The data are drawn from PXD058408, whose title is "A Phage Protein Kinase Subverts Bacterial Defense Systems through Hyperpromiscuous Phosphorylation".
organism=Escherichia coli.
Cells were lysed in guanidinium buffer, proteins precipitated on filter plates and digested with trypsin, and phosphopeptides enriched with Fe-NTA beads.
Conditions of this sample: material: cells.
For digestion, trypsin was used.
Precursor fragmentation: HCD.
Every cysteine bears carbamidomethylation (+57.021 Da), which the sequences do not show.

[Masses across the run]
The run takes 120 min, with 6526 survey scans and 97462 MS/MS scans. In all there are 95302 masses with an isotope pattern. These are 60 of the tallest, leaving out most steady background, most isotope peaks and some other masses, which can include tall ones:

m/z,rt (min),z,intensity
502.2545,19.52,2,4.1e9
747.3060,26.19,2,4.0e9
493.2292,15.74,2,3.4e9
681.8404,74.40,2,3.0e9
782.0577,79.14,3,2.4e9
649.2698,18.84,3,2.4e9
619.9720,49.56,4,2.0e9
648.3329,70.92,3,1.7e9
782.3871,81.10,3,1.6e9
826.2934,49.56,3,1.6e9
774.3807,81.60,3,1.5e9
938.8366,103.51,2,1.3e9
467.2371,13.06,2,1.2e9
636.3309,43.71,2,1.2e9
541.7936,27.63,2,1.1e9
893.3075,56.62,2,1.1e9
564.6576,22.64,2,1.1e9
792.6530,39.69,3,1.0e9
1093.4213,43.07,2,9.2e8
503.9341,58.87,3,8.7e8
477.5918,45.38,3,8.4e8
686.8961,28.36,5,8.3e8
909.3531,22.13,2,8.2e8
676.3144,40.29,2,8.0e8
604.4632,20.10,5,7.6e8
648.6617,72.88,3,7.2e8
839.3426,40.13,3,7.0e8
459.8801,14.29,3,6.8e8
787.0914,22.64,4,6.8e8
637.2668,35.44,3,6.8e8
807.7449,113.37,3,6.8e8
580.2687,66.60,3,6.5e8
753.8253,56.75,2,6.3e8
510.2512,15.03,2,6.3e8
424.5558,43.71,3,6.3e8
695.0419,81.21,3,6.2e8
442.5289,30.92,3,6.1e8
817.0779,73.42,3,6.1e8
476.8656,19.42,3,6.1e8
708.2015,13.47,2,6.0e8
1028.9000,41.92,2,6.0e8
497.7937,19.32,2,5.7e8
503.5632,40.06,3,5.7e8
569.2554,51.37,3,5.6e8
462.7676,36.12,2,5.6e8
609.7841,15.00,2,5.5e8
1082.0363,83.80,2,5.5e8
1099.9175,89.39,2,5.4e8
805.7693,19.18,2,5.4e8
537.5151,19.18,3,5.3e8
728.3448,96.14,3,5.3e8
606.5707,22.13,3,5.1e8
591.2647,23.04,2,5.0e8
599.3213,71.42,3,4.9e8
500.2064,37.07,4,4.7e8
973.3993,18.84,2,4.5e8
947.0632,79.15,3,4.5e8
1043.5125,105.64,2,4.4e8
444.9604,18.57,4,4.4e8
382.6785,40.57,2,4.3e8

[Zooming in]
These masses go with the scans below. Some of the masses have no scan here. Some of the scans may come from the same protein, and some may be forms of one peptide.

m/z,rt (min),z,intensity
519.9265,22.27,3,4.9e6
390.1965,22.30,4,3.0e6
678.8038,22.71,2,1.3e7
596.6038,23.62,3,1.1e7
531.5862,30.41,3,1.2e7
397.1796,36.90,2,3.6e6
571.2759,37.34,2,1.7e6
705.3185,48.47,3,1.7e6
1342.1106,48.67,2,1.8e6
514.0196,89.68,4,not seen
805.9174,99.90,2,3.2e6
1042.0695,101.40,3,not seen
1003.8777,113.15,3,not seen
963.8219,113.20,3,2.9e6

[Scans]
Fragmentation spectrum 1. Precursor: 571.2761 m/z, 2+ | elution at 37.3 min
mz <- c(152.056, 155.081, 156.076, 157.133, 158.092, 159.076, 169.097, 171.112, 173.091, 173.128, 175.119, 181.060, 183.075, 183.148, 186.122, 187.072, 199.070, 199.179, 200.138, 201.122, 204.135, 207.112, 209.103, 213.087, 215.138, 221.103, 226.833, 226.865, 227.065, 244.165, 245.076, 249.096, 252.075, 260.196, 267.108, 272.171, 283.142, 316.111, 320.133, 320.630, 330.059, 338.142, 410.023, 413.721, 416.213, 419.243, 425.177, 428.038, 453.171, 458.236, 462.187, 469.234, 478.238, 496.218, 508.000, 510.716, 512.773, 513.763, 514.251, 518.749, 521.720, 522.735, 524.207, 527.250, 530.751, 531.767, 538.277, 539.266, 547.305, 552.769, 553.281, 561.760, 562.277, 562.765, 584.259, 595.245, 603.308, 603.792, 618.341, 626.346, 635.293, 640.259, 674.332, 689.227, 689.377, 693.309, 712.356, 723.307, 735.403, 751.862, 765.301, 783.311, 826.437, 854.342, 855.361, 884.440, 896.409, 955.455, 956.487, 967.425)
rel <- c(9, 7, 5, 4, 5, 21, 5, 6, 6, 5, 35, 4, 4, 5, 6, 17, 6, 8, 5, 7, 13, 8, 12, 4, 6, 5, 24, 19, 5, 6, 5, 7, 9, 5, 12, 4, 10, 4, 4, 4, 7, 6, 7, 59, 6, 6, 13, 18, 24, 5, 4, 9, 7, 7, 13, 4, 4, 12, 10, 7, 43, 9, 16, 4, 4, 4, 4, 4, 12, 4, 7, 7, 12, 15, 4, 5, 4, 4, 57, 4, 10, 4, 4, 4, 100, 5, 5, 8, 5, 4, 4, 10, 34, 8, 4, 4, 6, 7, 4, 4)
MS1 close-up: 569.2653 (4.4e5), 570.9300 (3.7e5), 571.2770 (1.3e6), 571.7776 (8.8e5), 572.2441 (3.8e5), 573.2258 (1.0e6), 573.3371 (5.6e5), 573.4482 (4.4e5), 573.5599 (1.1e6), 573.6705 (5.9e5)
Marked peaks:
175.119: y1
419.243: y3
547.305: y4
618.341: y5
689.377: y6
826.437: y7
413.721: y7++
478.238: y8++
513.763: y9++
187.072: b2
316.111: b3
453.171: b4
524.207: b5
595.245: b6
723.307: b7
854.342: b8
967.425: b9
158.092: y1-NH3
469.234: y8-H2O++
159.076: a2
425.177: a4
496.218: a5
562.277: precursor-H2O++
562.765: precursor-NH3++
209.103: internal HA
249.096: internal EH-H2O
267.108: internal EH
Proposed peptides: {"DAEHAAQMLR": "firm"}

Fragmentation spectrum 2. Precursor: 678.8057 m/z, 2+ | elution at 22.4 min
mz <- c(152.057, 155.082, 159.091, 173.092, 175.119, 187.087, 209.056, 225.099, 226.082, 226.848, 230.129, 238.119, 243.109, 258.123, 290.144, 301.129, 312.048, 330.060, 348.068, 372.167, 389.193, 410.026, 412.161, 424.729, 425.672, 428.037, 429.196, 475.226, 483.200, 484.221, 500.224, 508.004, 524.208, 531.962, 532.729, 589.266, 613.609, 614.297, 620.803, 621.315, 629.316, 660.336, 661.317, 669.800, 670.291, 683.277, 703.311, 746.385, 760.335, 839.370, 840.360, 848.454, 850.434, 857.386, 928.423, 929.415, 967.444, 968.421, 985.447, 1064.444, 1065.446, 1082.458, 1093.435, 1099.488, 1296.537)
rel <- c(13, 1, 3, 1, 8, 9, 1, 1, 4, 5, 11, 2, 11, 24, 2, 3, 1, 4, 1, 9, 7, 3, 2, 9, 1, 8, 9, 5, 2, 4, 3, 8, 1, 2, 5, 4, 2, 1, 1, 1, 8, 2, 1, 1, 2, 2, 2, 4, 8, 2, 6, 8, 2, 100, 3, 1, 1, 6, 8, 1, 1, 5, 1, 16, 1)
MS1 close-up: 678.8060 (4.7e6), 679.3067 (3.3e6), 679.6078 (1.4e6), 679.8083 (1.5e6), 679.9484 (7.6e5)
Marked peaks:
175.119: y1
290.144: y2
475.226: y4
589.266: y5
703.311: y6
760.335: y7
857.386: y8
429.196: y8++
985.447: y9
1099.488: y10
258.123: b2
372.167: b3
500.224: b4
839.370: y8-H2O
840.360: y8-NH3
968.421: y9-NH3
484.221: y9-H2O++
1082.458: y10-NH3
483.200: b4-NH3
230.129: a2
669.800: precursor-H2O++
670.291: precursor-NH3++
155.082: internal PG
243.109: internal NQ
301.129: internal WN
159.091: immonium W
Proposed peptides: {"AWNQPGNNGQDR": "firm"}

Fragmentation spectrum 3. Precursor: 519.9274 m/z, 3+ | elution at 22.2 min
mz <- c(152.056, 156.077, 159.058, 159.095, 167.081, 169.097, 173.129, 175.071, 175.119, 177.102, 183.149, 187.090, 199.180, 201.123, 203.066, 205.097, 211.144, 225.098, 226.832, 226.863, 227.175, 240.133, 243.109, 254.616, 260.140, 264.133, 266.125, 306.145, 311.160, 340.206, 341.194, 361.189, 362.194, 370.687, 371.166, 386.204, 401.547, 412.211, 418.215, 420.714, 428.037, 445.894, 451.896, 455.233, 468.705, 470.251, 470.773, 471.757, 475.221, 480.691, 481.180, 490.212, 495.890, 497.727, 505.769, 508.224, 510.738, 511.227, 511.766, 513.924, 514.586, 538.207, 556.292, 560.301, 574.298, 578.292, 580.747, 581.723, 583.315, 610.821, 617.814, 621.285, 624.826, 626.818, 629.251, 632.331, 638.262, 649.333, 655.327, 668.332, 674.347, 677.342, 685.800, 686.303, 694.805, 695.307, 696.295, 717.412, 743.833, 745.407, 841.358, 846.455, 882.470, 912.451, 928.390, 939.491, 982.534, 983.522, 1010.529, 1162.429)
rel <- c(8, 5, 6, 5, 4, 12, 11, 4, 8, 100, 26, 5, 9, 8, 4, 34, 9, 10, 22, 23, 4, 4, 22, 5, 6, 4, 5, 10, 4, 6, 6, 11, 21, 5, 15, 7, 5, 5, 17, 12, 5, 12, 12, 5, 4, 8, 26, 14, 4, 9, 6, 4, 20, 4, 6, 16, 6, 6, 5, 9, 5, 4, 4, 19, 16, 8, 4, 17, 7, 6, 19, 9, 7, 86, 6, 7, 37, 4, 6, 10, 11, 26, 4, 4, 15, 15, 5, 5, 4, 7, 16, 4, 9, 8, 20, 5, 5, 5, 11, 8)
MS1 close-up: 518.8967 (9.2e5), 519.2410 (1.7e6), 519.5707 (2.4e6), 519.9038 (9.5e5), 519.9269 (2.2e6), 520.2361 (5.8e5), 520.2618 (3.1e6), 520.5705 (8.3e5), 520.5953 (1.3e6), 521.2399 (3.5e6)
Marked peaks:
243.109: y2
371.166: y4
508.224: y5
254.616: y5++
311.160: y6++
912.451: y9
578.292: y11++
626.818: y12++
418.215: y12+++
677.342: y13++
451.896: y13+++
205.097: b2
306.145: b3
225.098: y2-H2O
490.212: y5-H2O
370.687: y7-H2O++
617.814: y12-H2O++
668.332: y13-H2O++
649.333: b13-H2O++
177.102: a2
513.924: precursor-H2O+++
266.125: internal HGA
341.194: internal PSR
632.331: internal PSRPGH
Proposed peptides: {"GFTPSRPGHLHGAHS": "firm"}

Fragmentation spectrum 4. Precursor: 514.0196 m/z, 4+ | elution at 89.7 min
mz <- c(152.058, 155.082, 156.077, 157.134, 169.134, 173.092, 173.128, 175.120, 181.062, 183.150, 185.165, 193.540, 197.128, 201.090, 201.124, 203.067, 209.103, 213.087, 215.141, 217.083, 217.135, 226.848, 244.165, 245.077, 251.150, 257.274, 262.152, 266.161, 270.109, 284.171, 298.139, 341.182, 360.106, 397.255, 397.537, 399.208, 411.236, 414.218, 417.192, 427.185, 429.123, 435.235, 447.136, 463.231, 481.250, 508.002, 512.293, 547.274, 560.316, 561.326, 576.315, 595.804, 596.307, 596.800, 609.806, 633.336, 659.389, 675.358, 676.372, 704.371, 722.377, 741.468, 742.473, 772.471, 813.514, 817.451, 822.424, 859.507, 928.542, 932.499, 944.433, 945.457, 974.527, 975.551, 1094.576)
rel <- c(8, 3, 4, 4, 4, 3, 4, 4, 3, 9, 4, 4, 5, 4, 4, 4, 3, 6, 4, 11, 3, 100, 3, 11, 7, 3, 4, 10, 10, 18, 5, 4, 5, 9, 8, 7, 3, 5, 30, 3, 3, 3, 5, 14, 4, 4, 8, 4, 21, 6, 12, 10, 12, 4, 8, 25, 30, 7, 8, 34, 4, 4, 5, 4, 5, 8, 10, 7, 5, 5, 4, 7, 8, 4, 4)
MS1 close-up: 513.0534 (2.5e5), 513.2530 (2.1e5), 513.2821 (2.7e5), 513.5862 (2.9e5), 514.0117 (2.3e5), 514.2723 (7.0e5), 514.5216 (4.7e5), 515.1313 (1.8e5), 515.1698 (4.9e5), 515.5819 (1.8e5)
Marked peaks:
284.171: y2
397.255: y3
560.316: y4
659.389: y5
772.471: y6
859.507: y7
974.527: y8
609.806: y10++
722.377: b7
266.161: y2-H2O
213.087: b2-H2O
463.231: b4-H2O
576.315: b5-H2O
633.336: b6-H2O
704.371: b7-H2O
817.451: b8-H2O
932.499: b9-H2O
447.136: internal DEDS
Proposed peptides: {"ETIHLGALDEDSIVYIHK": "firm"}

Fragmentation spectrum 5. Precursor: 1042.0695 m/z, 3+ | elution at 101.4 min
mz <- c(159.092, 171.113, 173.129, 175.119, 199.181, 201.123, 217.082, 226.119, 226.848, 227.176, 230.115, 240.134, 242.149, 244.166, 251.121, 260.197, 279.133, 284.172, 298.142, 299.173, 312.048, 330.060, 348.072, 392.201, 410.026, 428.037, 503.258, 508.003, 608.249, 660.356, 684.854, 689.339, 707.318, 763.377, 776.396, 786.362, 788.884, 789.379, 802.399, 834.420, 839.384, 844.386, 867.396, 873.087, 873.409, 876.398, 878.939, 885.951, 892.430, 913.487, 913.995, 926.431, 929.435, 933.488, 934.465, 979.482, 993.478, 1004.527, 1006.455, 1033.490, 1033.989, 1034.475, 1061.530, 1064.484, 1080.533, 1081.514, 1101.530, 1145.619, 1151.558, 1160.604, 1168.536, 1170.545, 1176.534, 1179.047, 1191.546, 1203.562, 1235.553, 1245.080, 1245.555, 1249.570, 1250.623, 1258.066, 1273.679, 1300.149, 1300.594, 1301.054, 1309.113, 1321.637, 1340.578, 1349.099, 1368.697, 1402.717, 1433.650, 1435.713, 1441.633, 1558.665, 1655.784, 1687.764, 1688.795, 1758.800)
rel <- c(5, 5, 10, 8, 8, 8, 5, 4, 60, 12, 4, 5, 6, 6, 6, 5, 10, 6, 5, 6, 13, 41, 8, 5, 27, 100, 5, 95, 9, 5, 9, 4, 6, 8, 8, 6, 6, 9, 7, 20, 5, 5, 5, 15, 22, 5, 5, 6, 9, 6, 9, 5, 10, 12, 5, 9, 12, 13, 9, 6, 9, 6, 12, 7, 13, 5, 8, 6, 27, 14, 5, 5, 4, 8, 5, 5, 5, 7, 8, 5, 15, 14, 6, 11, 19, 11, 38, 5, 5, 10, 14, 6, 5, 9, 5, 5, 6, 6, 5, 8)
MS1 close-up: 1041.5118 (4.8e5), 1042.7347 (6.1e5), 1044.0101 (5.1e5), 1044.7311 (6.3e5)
Marked peaks: nothing assigned
Proposed peptides: no confident match

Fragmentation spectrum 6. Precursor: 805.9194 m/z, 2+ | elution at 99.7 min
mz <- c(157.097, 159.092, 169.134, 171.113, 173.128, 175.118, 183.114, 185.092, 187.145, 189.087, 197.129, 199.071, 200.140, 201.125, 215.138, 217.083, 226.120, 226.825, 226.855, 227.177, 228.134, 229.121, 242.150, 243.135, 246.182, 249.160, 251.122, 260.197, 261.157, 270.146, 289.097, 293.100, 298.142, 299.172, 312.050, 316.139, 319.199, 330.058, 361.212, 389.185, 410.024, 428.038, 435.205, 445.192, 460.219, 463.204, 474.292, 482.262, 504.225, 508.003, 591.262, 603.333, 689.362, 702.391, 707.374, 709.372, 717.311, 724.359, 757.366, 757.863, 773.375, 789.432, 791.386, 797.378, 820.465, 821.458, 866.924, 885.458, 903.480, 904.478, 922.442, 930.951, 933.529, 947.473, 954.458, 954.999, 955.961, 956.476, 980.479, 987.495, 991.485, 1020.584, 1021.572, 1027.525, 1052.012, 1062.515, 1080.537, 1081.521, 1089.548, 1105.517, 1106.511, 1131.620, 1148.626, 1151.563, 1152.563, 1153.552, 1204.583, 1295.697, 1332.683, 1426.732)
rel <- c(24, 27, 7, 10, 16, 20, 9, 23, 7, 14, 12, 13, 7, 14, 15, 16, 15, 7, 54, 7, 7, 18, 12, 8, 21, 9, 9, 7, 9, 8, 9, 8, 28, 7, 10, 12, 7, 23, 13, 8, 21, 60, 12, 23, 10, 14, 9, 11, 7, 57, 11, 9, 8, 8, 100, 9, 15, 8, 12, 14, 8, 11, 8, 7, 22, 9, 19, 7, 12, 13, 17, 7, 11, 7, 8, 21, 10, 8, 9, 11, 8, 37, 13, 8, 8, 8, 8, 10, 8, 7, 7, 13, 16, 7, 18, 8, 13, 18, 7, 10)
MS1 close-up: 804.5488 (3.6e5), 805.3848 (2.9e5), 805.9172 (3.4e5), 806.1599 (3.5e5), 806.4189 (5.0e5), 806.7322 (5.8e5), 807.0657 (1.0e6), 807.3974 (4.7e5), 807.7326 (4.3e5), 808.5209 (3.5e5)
Marked peaks:
319.199: y3
482.262: y4
707.374: y6
820.465: y7
933.529: y8
1020.584: y9
1148.626: y10
1295.697: y11
1426.732: y12
185.092: b2
463.204: b4
591.262: b5
791.386: b7
689.362: y6-H2O
1131.620: y10-NH3
445.192: b4-H2O
773.375: b7-H2O
157.097: a2
435.205: a4
389.185: internal PQY
460.219: internal PQYA
Proposed peptides: {"SPMFQSLLPQYATK": "firm"}
Likely co-fragmented peptide: DTVEIQGEVDKDWNSVEIDVK (3+), giving b2 217.083, y2 246.182, y3 361.212, y4 474.292, y5 603.333, y7 789.432, y8 903.480, y10 1204.583, y11 1332.683

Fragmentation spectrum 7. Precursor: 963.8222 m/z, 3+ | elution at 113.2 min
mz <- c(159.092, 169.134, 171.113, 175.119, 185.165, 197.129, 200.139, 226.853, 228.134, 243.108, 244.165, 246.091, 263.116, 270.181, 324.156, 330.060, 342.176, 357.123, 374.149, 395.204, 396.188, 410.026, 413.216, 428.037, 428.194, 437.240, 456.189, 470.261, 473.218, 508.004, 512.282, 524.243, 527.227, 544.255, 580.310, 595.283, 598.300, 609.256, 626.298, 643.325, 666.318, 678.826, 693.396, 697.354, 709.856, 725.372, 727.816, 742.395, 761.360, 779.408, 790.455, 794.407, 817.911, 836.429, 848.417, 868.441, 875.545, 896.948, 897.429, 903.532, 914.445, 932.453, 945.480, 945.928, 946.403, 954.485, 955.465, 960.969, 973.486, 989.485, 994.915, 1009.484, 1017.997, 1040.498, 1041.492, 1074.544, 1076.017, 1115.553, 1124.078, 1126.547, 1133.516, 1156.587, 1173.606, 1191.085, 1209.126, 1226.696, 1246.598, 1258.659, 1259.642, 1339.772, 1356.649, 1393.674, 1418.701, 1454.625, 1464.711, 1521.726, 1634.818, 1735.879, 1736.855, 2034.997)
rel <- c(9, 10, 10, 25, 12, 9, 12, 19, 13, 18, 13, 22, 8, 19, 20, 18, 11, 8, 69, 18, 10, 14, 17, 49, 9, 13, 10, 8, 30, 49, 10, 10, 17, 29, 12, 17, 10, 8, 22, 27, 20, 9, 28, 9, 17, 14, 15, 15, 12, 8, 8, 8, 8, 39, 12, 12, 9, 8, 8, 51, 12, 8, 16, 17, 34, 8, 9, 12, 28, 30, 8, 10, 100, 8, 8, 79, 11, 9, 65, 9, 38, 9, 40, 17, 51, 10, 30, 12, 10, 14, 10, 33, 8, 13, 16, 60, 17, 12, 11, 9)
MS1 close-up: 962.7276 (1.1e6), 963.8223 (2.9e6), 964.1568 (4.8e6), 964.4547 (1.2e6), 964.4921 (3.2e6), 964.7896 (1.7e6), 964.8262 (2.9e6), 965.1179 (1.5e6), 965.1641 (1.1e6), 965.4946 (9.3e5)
Marked peaks:
175.119: y1
395.204: y3
524.243: y4
595.283: y5
666.318: y6
779.408: y7
836.429: y8
973.486: y9
1133.516: y10
1246.598: y11
1393.674: y12
1464.711: y13
1521.726: y14
761.360: y14++
1634.818: y15
817.911: y15++
1735.879: y16
868.441: y16++
932.453: y17++
960.969: y18++
989.485: y19++
2034.997: y20
1017.997: y20++
1074.544: y21++
1124.078: y22++
1173.606: y23++
1209.126: y24++
1258.659: y25++
246.091: b2
374.149: b3
473.218: b4
544.255: b5
643.325: b6
742.395: b7
955.465: y9-H2O
1009.484: y20-NH3++
1115.553: y22-NH3++
357.123: b3-NH3
456.189: b4-NH3
527.227: b5-NH3
626.298: b6-NH3
725.372: b7-NH3
171.113: internal VA
200.139: internal QV-CO
228.134: internal QV
243.108: internal NQ
270.181: internal VAV
342.176: internal NQV
413.216: internal NQVA
Proposed peptides: {"MNQVAVVIGGGQTLGAFLCHGLAAEGYR": "firm"}

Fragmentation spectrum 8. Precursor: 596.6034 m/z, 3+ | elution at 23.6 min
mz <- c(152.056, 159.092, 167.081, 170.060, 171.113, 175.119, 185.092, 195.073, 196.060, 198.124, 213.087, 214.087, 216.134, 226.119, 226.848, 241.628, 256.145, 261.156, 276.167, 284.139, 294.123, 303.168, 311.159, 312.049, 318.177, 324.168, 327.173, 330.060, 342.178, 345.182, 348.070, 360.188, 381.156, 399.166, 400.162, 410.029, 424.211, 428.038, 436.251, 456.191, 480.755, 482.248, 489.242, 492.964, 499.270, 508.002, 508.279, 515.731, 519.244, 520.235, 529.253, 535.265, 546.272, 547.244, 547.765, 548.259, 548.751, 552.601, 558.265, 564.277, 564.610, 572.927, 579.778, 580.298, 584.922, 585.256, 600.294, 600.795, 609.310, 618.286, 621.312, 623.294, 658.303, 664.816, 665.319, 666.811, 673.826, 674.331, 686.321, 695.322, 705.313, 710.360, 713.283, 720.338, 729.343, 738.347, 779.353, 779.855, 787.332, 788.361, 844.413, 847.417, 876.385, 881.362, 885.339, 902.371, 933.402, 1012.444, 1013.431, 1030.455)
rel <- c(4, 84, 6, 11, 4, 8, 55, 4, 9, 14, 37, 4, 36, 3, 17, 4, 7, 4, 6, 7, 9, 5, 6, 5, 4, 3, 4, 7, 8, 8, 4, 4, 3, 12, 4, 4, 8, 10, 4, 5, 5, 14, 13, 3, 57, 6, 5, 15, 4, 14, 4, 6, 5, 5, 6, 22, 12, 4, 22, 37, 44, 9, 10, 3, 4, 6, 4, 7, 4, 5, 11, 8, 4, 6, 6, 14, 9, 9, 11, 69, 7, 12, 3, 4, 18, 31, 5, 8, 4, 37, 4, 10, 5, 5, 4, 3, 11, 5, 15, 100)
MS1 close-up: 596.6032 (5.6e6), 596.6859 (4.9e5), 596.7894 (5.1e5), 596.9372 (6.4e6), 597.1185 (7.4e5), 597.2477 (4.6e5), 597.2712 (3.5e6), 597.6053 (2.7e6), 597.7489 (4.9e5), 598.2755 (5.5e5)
Marked peaks:
261.156: y2
318.177: y3
489.242: y5
618.286: y6
705.313: y7
876.385: y9
933.402: y10
1030.455: y11
515.731: y11++
579.778: y12++
623.294: y13++
666.811: y14++
695.322: y15++
788.361: y16++
558.265: y17+++
213.087: b2
399.166: b3
456.191: b4
1012.444: y11-H2O
1013.431: y11-NH3
658.303: y14-NH3++
686.321: y15-H2O++
779.353: y16-H2O++
779.855: y16-NH3++
381.156: b3-H2O
185.092: a2
198.124: internal SK-H2O
216.134: internal SK
256.145: internal PW-CO
284.139: internal PW
303.168: internal SSK
360.188: internal GSSK
159.092: immonium W
Proposed peptides: {"DPWGSSKPGGNSEGNGNK": "firm"}

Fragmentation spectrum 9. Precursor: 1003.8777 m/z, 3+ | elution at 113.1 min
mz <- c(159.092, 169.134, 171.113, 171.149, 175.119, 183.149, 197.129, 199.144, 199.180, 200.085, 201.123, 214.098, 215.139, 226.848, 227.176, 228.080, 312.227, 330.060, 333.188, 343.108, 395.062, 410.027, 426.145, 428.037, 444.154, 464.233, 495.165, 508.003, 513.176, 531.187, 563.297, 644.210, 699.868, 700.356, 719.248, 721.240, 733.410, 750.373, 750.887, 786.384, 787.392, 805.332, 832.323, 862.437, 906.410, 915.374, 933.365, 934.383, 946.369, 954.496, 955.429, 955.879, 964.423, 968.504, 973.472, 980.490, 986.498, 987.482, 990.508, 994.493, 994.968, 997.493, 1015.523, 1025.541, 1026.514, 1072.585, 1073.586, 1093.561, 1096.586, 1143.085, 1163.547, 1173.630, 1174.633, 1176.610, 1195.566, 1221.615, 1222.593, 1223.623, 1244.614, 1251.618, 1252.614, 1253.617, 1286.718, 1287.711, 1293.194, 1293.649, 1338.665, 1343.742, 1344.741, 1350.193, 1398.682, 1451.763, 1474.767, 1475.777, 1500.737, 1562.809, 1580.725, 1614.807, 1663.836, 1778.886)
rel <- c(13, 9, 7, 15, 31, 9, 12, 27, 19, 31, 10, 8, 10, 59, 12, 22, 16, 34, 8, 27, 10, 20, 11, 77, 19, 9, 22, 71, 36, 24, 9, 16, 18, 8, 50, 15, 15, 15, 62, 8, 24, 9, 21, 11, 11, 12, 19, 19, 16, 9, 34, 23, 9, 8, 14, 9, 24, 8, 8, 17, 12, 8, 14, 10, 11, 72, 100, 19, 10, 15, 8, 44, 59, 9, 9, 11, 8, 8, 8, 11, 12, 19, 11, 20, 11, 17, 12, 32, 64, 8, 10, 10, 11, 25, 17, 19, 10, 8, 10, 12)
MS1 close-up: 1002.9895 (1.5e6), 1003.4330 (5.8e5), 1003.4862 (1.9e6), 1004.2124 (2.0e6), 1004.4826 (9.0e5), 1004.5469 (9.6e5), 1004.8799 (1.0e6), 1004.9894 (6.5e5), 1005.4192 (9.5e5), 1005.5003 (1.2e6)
Marked peaks:
175.119: y1
968.504: y8
1025.541: y9
1096.586: y10
1338.665: y12
1451.763: y13
1614.807: y14
1015.523: y18++
1093.561: y20++
1143.085: y21++
199.144: b2
312.227: b3
171.149: a2
159.092: immonium W
Proposed peptides: {"VVILGSGVVGVASAWYLNQAGHEVTVIDR": "good"}

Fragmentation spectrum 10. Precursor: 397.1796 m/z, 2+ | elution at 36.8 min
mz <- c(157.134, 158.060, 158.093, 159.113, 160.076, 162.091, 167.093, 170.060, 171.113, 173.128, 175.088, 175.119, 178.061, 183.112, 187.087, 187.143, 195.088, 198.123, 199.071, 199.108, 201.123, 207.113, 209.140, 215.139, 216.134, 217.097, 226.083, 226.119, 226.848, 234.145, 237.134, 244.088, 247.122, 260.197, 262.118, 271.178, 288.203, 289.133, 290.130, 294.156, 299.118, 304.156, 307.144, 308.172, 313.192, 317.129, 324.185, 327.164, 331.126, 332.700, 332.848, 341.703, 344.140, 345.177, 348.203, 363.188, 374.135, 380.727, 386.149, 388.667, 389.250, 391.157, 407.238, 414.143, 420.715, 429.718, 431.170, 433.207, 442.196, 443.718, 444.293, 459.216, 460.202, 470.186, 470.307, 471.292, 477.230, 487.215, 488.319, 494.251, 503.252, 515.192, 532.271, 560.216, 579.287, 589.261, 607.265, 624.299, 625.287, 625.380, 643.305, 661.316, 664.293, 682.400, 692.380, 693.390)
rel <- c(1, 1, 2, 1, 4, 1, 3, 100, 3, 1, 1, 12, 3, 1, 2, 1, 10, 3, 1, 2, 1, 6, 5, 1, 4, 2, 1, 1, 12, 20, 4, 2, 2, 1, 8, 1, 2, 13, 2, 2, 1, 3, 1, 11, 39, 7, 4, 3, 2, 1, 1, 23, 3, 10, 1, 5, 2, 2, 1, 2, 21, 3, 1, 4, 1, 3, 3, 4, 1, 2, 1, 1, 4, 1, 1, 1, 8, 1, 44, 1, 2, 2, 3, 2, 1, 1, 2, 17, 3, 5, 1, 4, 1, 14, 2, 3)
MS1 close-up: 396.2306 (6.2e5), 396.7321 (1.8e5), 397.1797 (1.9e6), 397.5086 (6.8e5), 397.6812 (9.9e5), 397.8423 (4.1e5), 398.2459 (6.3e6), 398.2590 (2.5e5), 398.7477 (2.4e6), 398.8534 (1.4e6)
Marked peaks:
234.145: y2
363.188: y3
344.140: b3
431.170: b4
560.216: b5
216.134: y2-H2O
345.177: y3-H2O
217.097: y4-NH3++
661.316: y6-NH3
388.667: precursor-NH3++
Proposed peptides: {"DDISESK": "fair"}

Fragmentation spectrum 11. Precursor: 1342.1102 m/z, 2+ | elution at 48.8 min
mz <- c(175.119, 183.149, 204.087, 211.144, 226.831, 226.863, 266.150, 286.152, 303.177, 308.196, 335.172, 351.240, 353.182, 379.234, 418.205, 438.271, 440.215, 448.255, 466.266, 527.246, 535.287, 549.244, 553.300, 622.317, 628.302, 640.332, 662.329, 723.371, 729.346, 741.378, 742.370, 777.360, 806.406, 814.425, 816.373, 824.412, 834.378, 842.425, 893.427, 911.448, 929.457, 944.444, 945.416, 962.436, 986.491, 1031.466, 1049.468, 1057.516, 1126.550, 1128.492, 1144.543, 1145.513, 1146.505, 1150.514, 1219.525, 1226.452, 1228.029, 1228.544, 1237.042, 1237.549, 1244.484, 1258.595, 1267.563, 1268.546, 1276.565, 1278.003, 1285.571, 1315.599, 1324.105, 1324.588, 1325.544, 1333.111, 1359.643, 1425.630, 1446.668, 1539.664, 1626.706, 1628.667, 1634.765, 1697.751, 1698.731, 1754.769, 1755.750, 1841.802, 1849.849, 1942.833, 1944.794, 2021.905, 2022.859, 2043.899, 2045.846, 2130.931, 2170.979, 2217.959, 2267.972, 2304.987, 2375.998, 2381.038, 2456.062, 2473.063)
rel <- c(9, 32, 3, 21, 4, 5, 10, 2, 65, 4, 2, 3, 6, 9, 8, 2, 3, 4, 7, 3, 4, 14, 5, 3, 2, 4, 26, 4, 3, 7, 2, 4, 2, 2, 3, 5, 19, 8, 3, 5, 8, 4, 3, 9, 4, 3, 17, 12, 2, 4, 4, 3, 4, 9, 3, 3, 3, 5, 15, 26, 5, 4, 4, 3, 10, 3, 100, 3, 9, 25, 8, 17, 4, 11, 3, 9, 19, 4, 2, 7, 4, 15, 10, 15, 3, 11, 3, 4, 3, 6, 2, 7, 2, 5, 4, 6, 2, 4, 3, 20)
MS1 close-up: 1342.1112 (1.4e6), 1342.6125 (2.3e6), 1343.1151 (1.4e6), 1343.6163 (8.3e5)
Marked peaks:
175.119: y1
303.177: y2
418.205: y3
549.244: y4
662.329: y5
777.360: y6
834.378: y7
962.436: y8
1049.468: y9
1150.514: y10
1237.549: y11
1324.588: y12
1425.630: y13
1539.664: y14
1626.706: y15
1697.751: y16
1754.769: y17
1841.802: y18
1942.833: y19
2043.899: y20
2130.931: y21
2217.959: y22
2304.987: y23
2375.998: y24
2473.063: y25
1237.042: y25++
1285.571: y26++
211.144: b2
308.196: b3
379.234: b4
466.266: b5
553.300: b6
640.332: b7
741.378: b8
842.425: b9
929.457: b10
986.491: b11
1057.516: b12
1144.543: b13
1258.595: b14
1359.643: b15
1446.668: b16
1634.765: b18
1849.849: b20
2021.905: b22
2381.038: b25
286.152: y2-NH3
816.373: y7-H2O
945.416: y8-NH3
1031.466: y9-H2O
1219.525: y11-H2O
2456.062: y25-NH3
1228.029: y25-H2O++
1228.544: y25-NH3++
1276.565: y26-H2O++
448.255: b5-H2O
535.287: b6-H2O
622.317: b7-H2O
723.371: b8-H2O
824.412: b9-H2O
911.448: b10-H2O
1126.550: b13-H2O
183.149: a2
351.240: a4
438.271: a5
814.425: a9
1333.111: precursor-H2O++
266.150: internal PPA
353.182: internal PPAS
440.215: internal PPASS
527.246: internal PPASSS
Proposed peptides: {"LPPASSSTTSGASNTSSTSQGDIMDQR": "firm"}

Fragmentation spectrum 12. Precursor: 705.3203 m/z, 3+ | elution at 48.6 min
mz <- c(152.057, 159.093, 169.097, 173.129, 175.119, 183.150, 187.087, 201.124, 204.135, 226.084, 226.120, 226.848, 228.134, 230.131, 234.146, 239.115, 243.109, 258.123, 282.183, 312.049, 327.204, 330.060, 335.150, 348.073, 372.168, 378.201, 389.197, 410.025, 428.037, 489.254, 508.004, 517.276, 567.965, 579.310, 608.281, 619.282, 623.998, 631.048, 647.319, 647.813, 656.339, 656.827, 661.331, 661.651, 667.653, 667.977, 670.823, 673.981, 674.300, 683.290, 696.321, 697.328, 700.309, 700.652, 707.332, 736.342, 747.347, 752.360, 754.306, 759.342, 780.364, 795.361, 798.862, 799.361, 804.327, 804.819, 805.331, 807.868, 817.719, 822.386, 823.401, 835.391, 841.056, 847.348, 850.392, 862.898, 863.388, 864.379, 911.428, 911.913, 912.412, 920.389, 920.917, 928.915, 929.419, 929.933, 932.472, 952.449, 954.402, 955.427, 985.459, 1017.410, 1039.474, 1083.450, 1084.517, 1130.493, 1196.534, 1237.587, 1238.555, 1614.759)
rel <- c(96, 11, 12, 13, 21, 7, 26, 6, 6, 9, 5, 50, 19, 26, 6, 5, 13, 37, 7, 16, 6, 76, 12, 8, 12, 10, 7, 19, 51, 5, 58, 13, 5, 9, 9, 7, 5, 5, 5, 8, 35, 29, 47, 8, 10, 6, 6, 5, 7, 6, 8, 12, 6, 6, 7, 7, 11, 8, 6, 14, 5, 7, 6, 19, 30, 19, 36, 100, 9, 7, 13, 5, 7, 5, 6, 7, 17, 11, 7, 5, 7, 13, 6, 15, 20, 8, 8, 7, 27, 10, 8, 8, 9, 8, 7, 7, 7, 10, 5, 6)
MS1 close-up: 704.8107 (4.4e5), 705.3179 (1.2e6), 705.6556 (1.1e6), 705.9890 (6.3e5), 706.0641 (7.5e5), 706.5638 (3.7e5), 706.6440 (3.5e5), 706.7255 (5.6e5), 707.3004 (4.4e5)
Relative to scan 2, this peptide measures about 757.34 Da heavier. The peaks in common include that scan's b2 and b3. Moved by the same mass, divided by the ion's charge: that scan's y1 to 932.472 (y8 here), y8++ to 807.868 (y15++ here).
Marked peaks:
234.146: y2
378.201: y4
661.331: y6
932.472: y8
759.342: y14++
807.868: y15++
928.915: y17++
258.123: b2
372.168: b3
608.281: y11-NH3++
798.862: y15-H2O++
799.361: y15-NH3++
862.898: y16-H2O++
863.388: y16-NH3++
864.379: b8-H2O
230.131: a2
159.093: immonium W
929.419: y17++ iso1
Proposed peptides: {"AWNQPGNNGQDRDPWGSSK": "good"}

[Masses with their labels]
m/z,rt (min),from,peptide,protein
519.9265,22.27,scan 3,GFTPSRPGHLHGAHS,dadA
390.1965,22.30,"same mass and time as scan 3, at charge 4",GFTPSRPGHLHGAHS,dadA
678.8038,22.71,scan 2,AWNQPGNNGQDR,hflK
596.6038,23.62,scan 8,DPWGSSKPGGNSEGNGNK,hflK
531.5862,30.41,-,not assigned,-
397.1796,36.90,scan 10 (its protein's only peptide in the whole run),DDISESK (uncertain),"IroE (A0A9Q7EE57), if the peptide is right (rests on one peptide)"
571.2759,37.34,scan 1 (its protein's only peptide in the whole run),DAEHAAQMLR,yhdE (rests on one peptide)
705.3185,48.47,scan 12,AWNQPGNNGQDRDPWGSSK,hflK
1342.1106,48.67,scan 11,LPPASSSTTSGASNTSSTSQGDIMDQR,hflK
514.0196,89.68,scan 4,ETIHLGALDEDSIVYIHK,kdgR
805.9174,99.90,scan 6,SPMFQSLLPQYATK,srlD
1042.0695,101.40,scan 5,not assigned,-
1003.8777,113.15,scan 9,VVILGSGVVGVASAWYLNQAGHEVTVIDR,dadA
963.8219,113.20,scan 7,MNQVAVVIGGGQTLGAFLCHGLAAEGYR,srlD

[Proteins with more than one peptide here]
- Scans 2, 8, 11 and 12: 4 peptides of Protein HflK (hflK, P0ABC8). These scans cover residues 2-31 and 379-405 of its 419 residues.
- Scans 3 and 9: 2 peptides of D-amino acid dehydrogenase (dadA, P0A6J7). These scans cover residues 3-31 and 418-432 of its 432 residues.
- Scans 6 and 7: 2 peptides of Sorbitol-6-phosphate 2-dehydrogenase (srlD, P05707). These scans cover residues 1-28 and 190-203 of its 259 residues.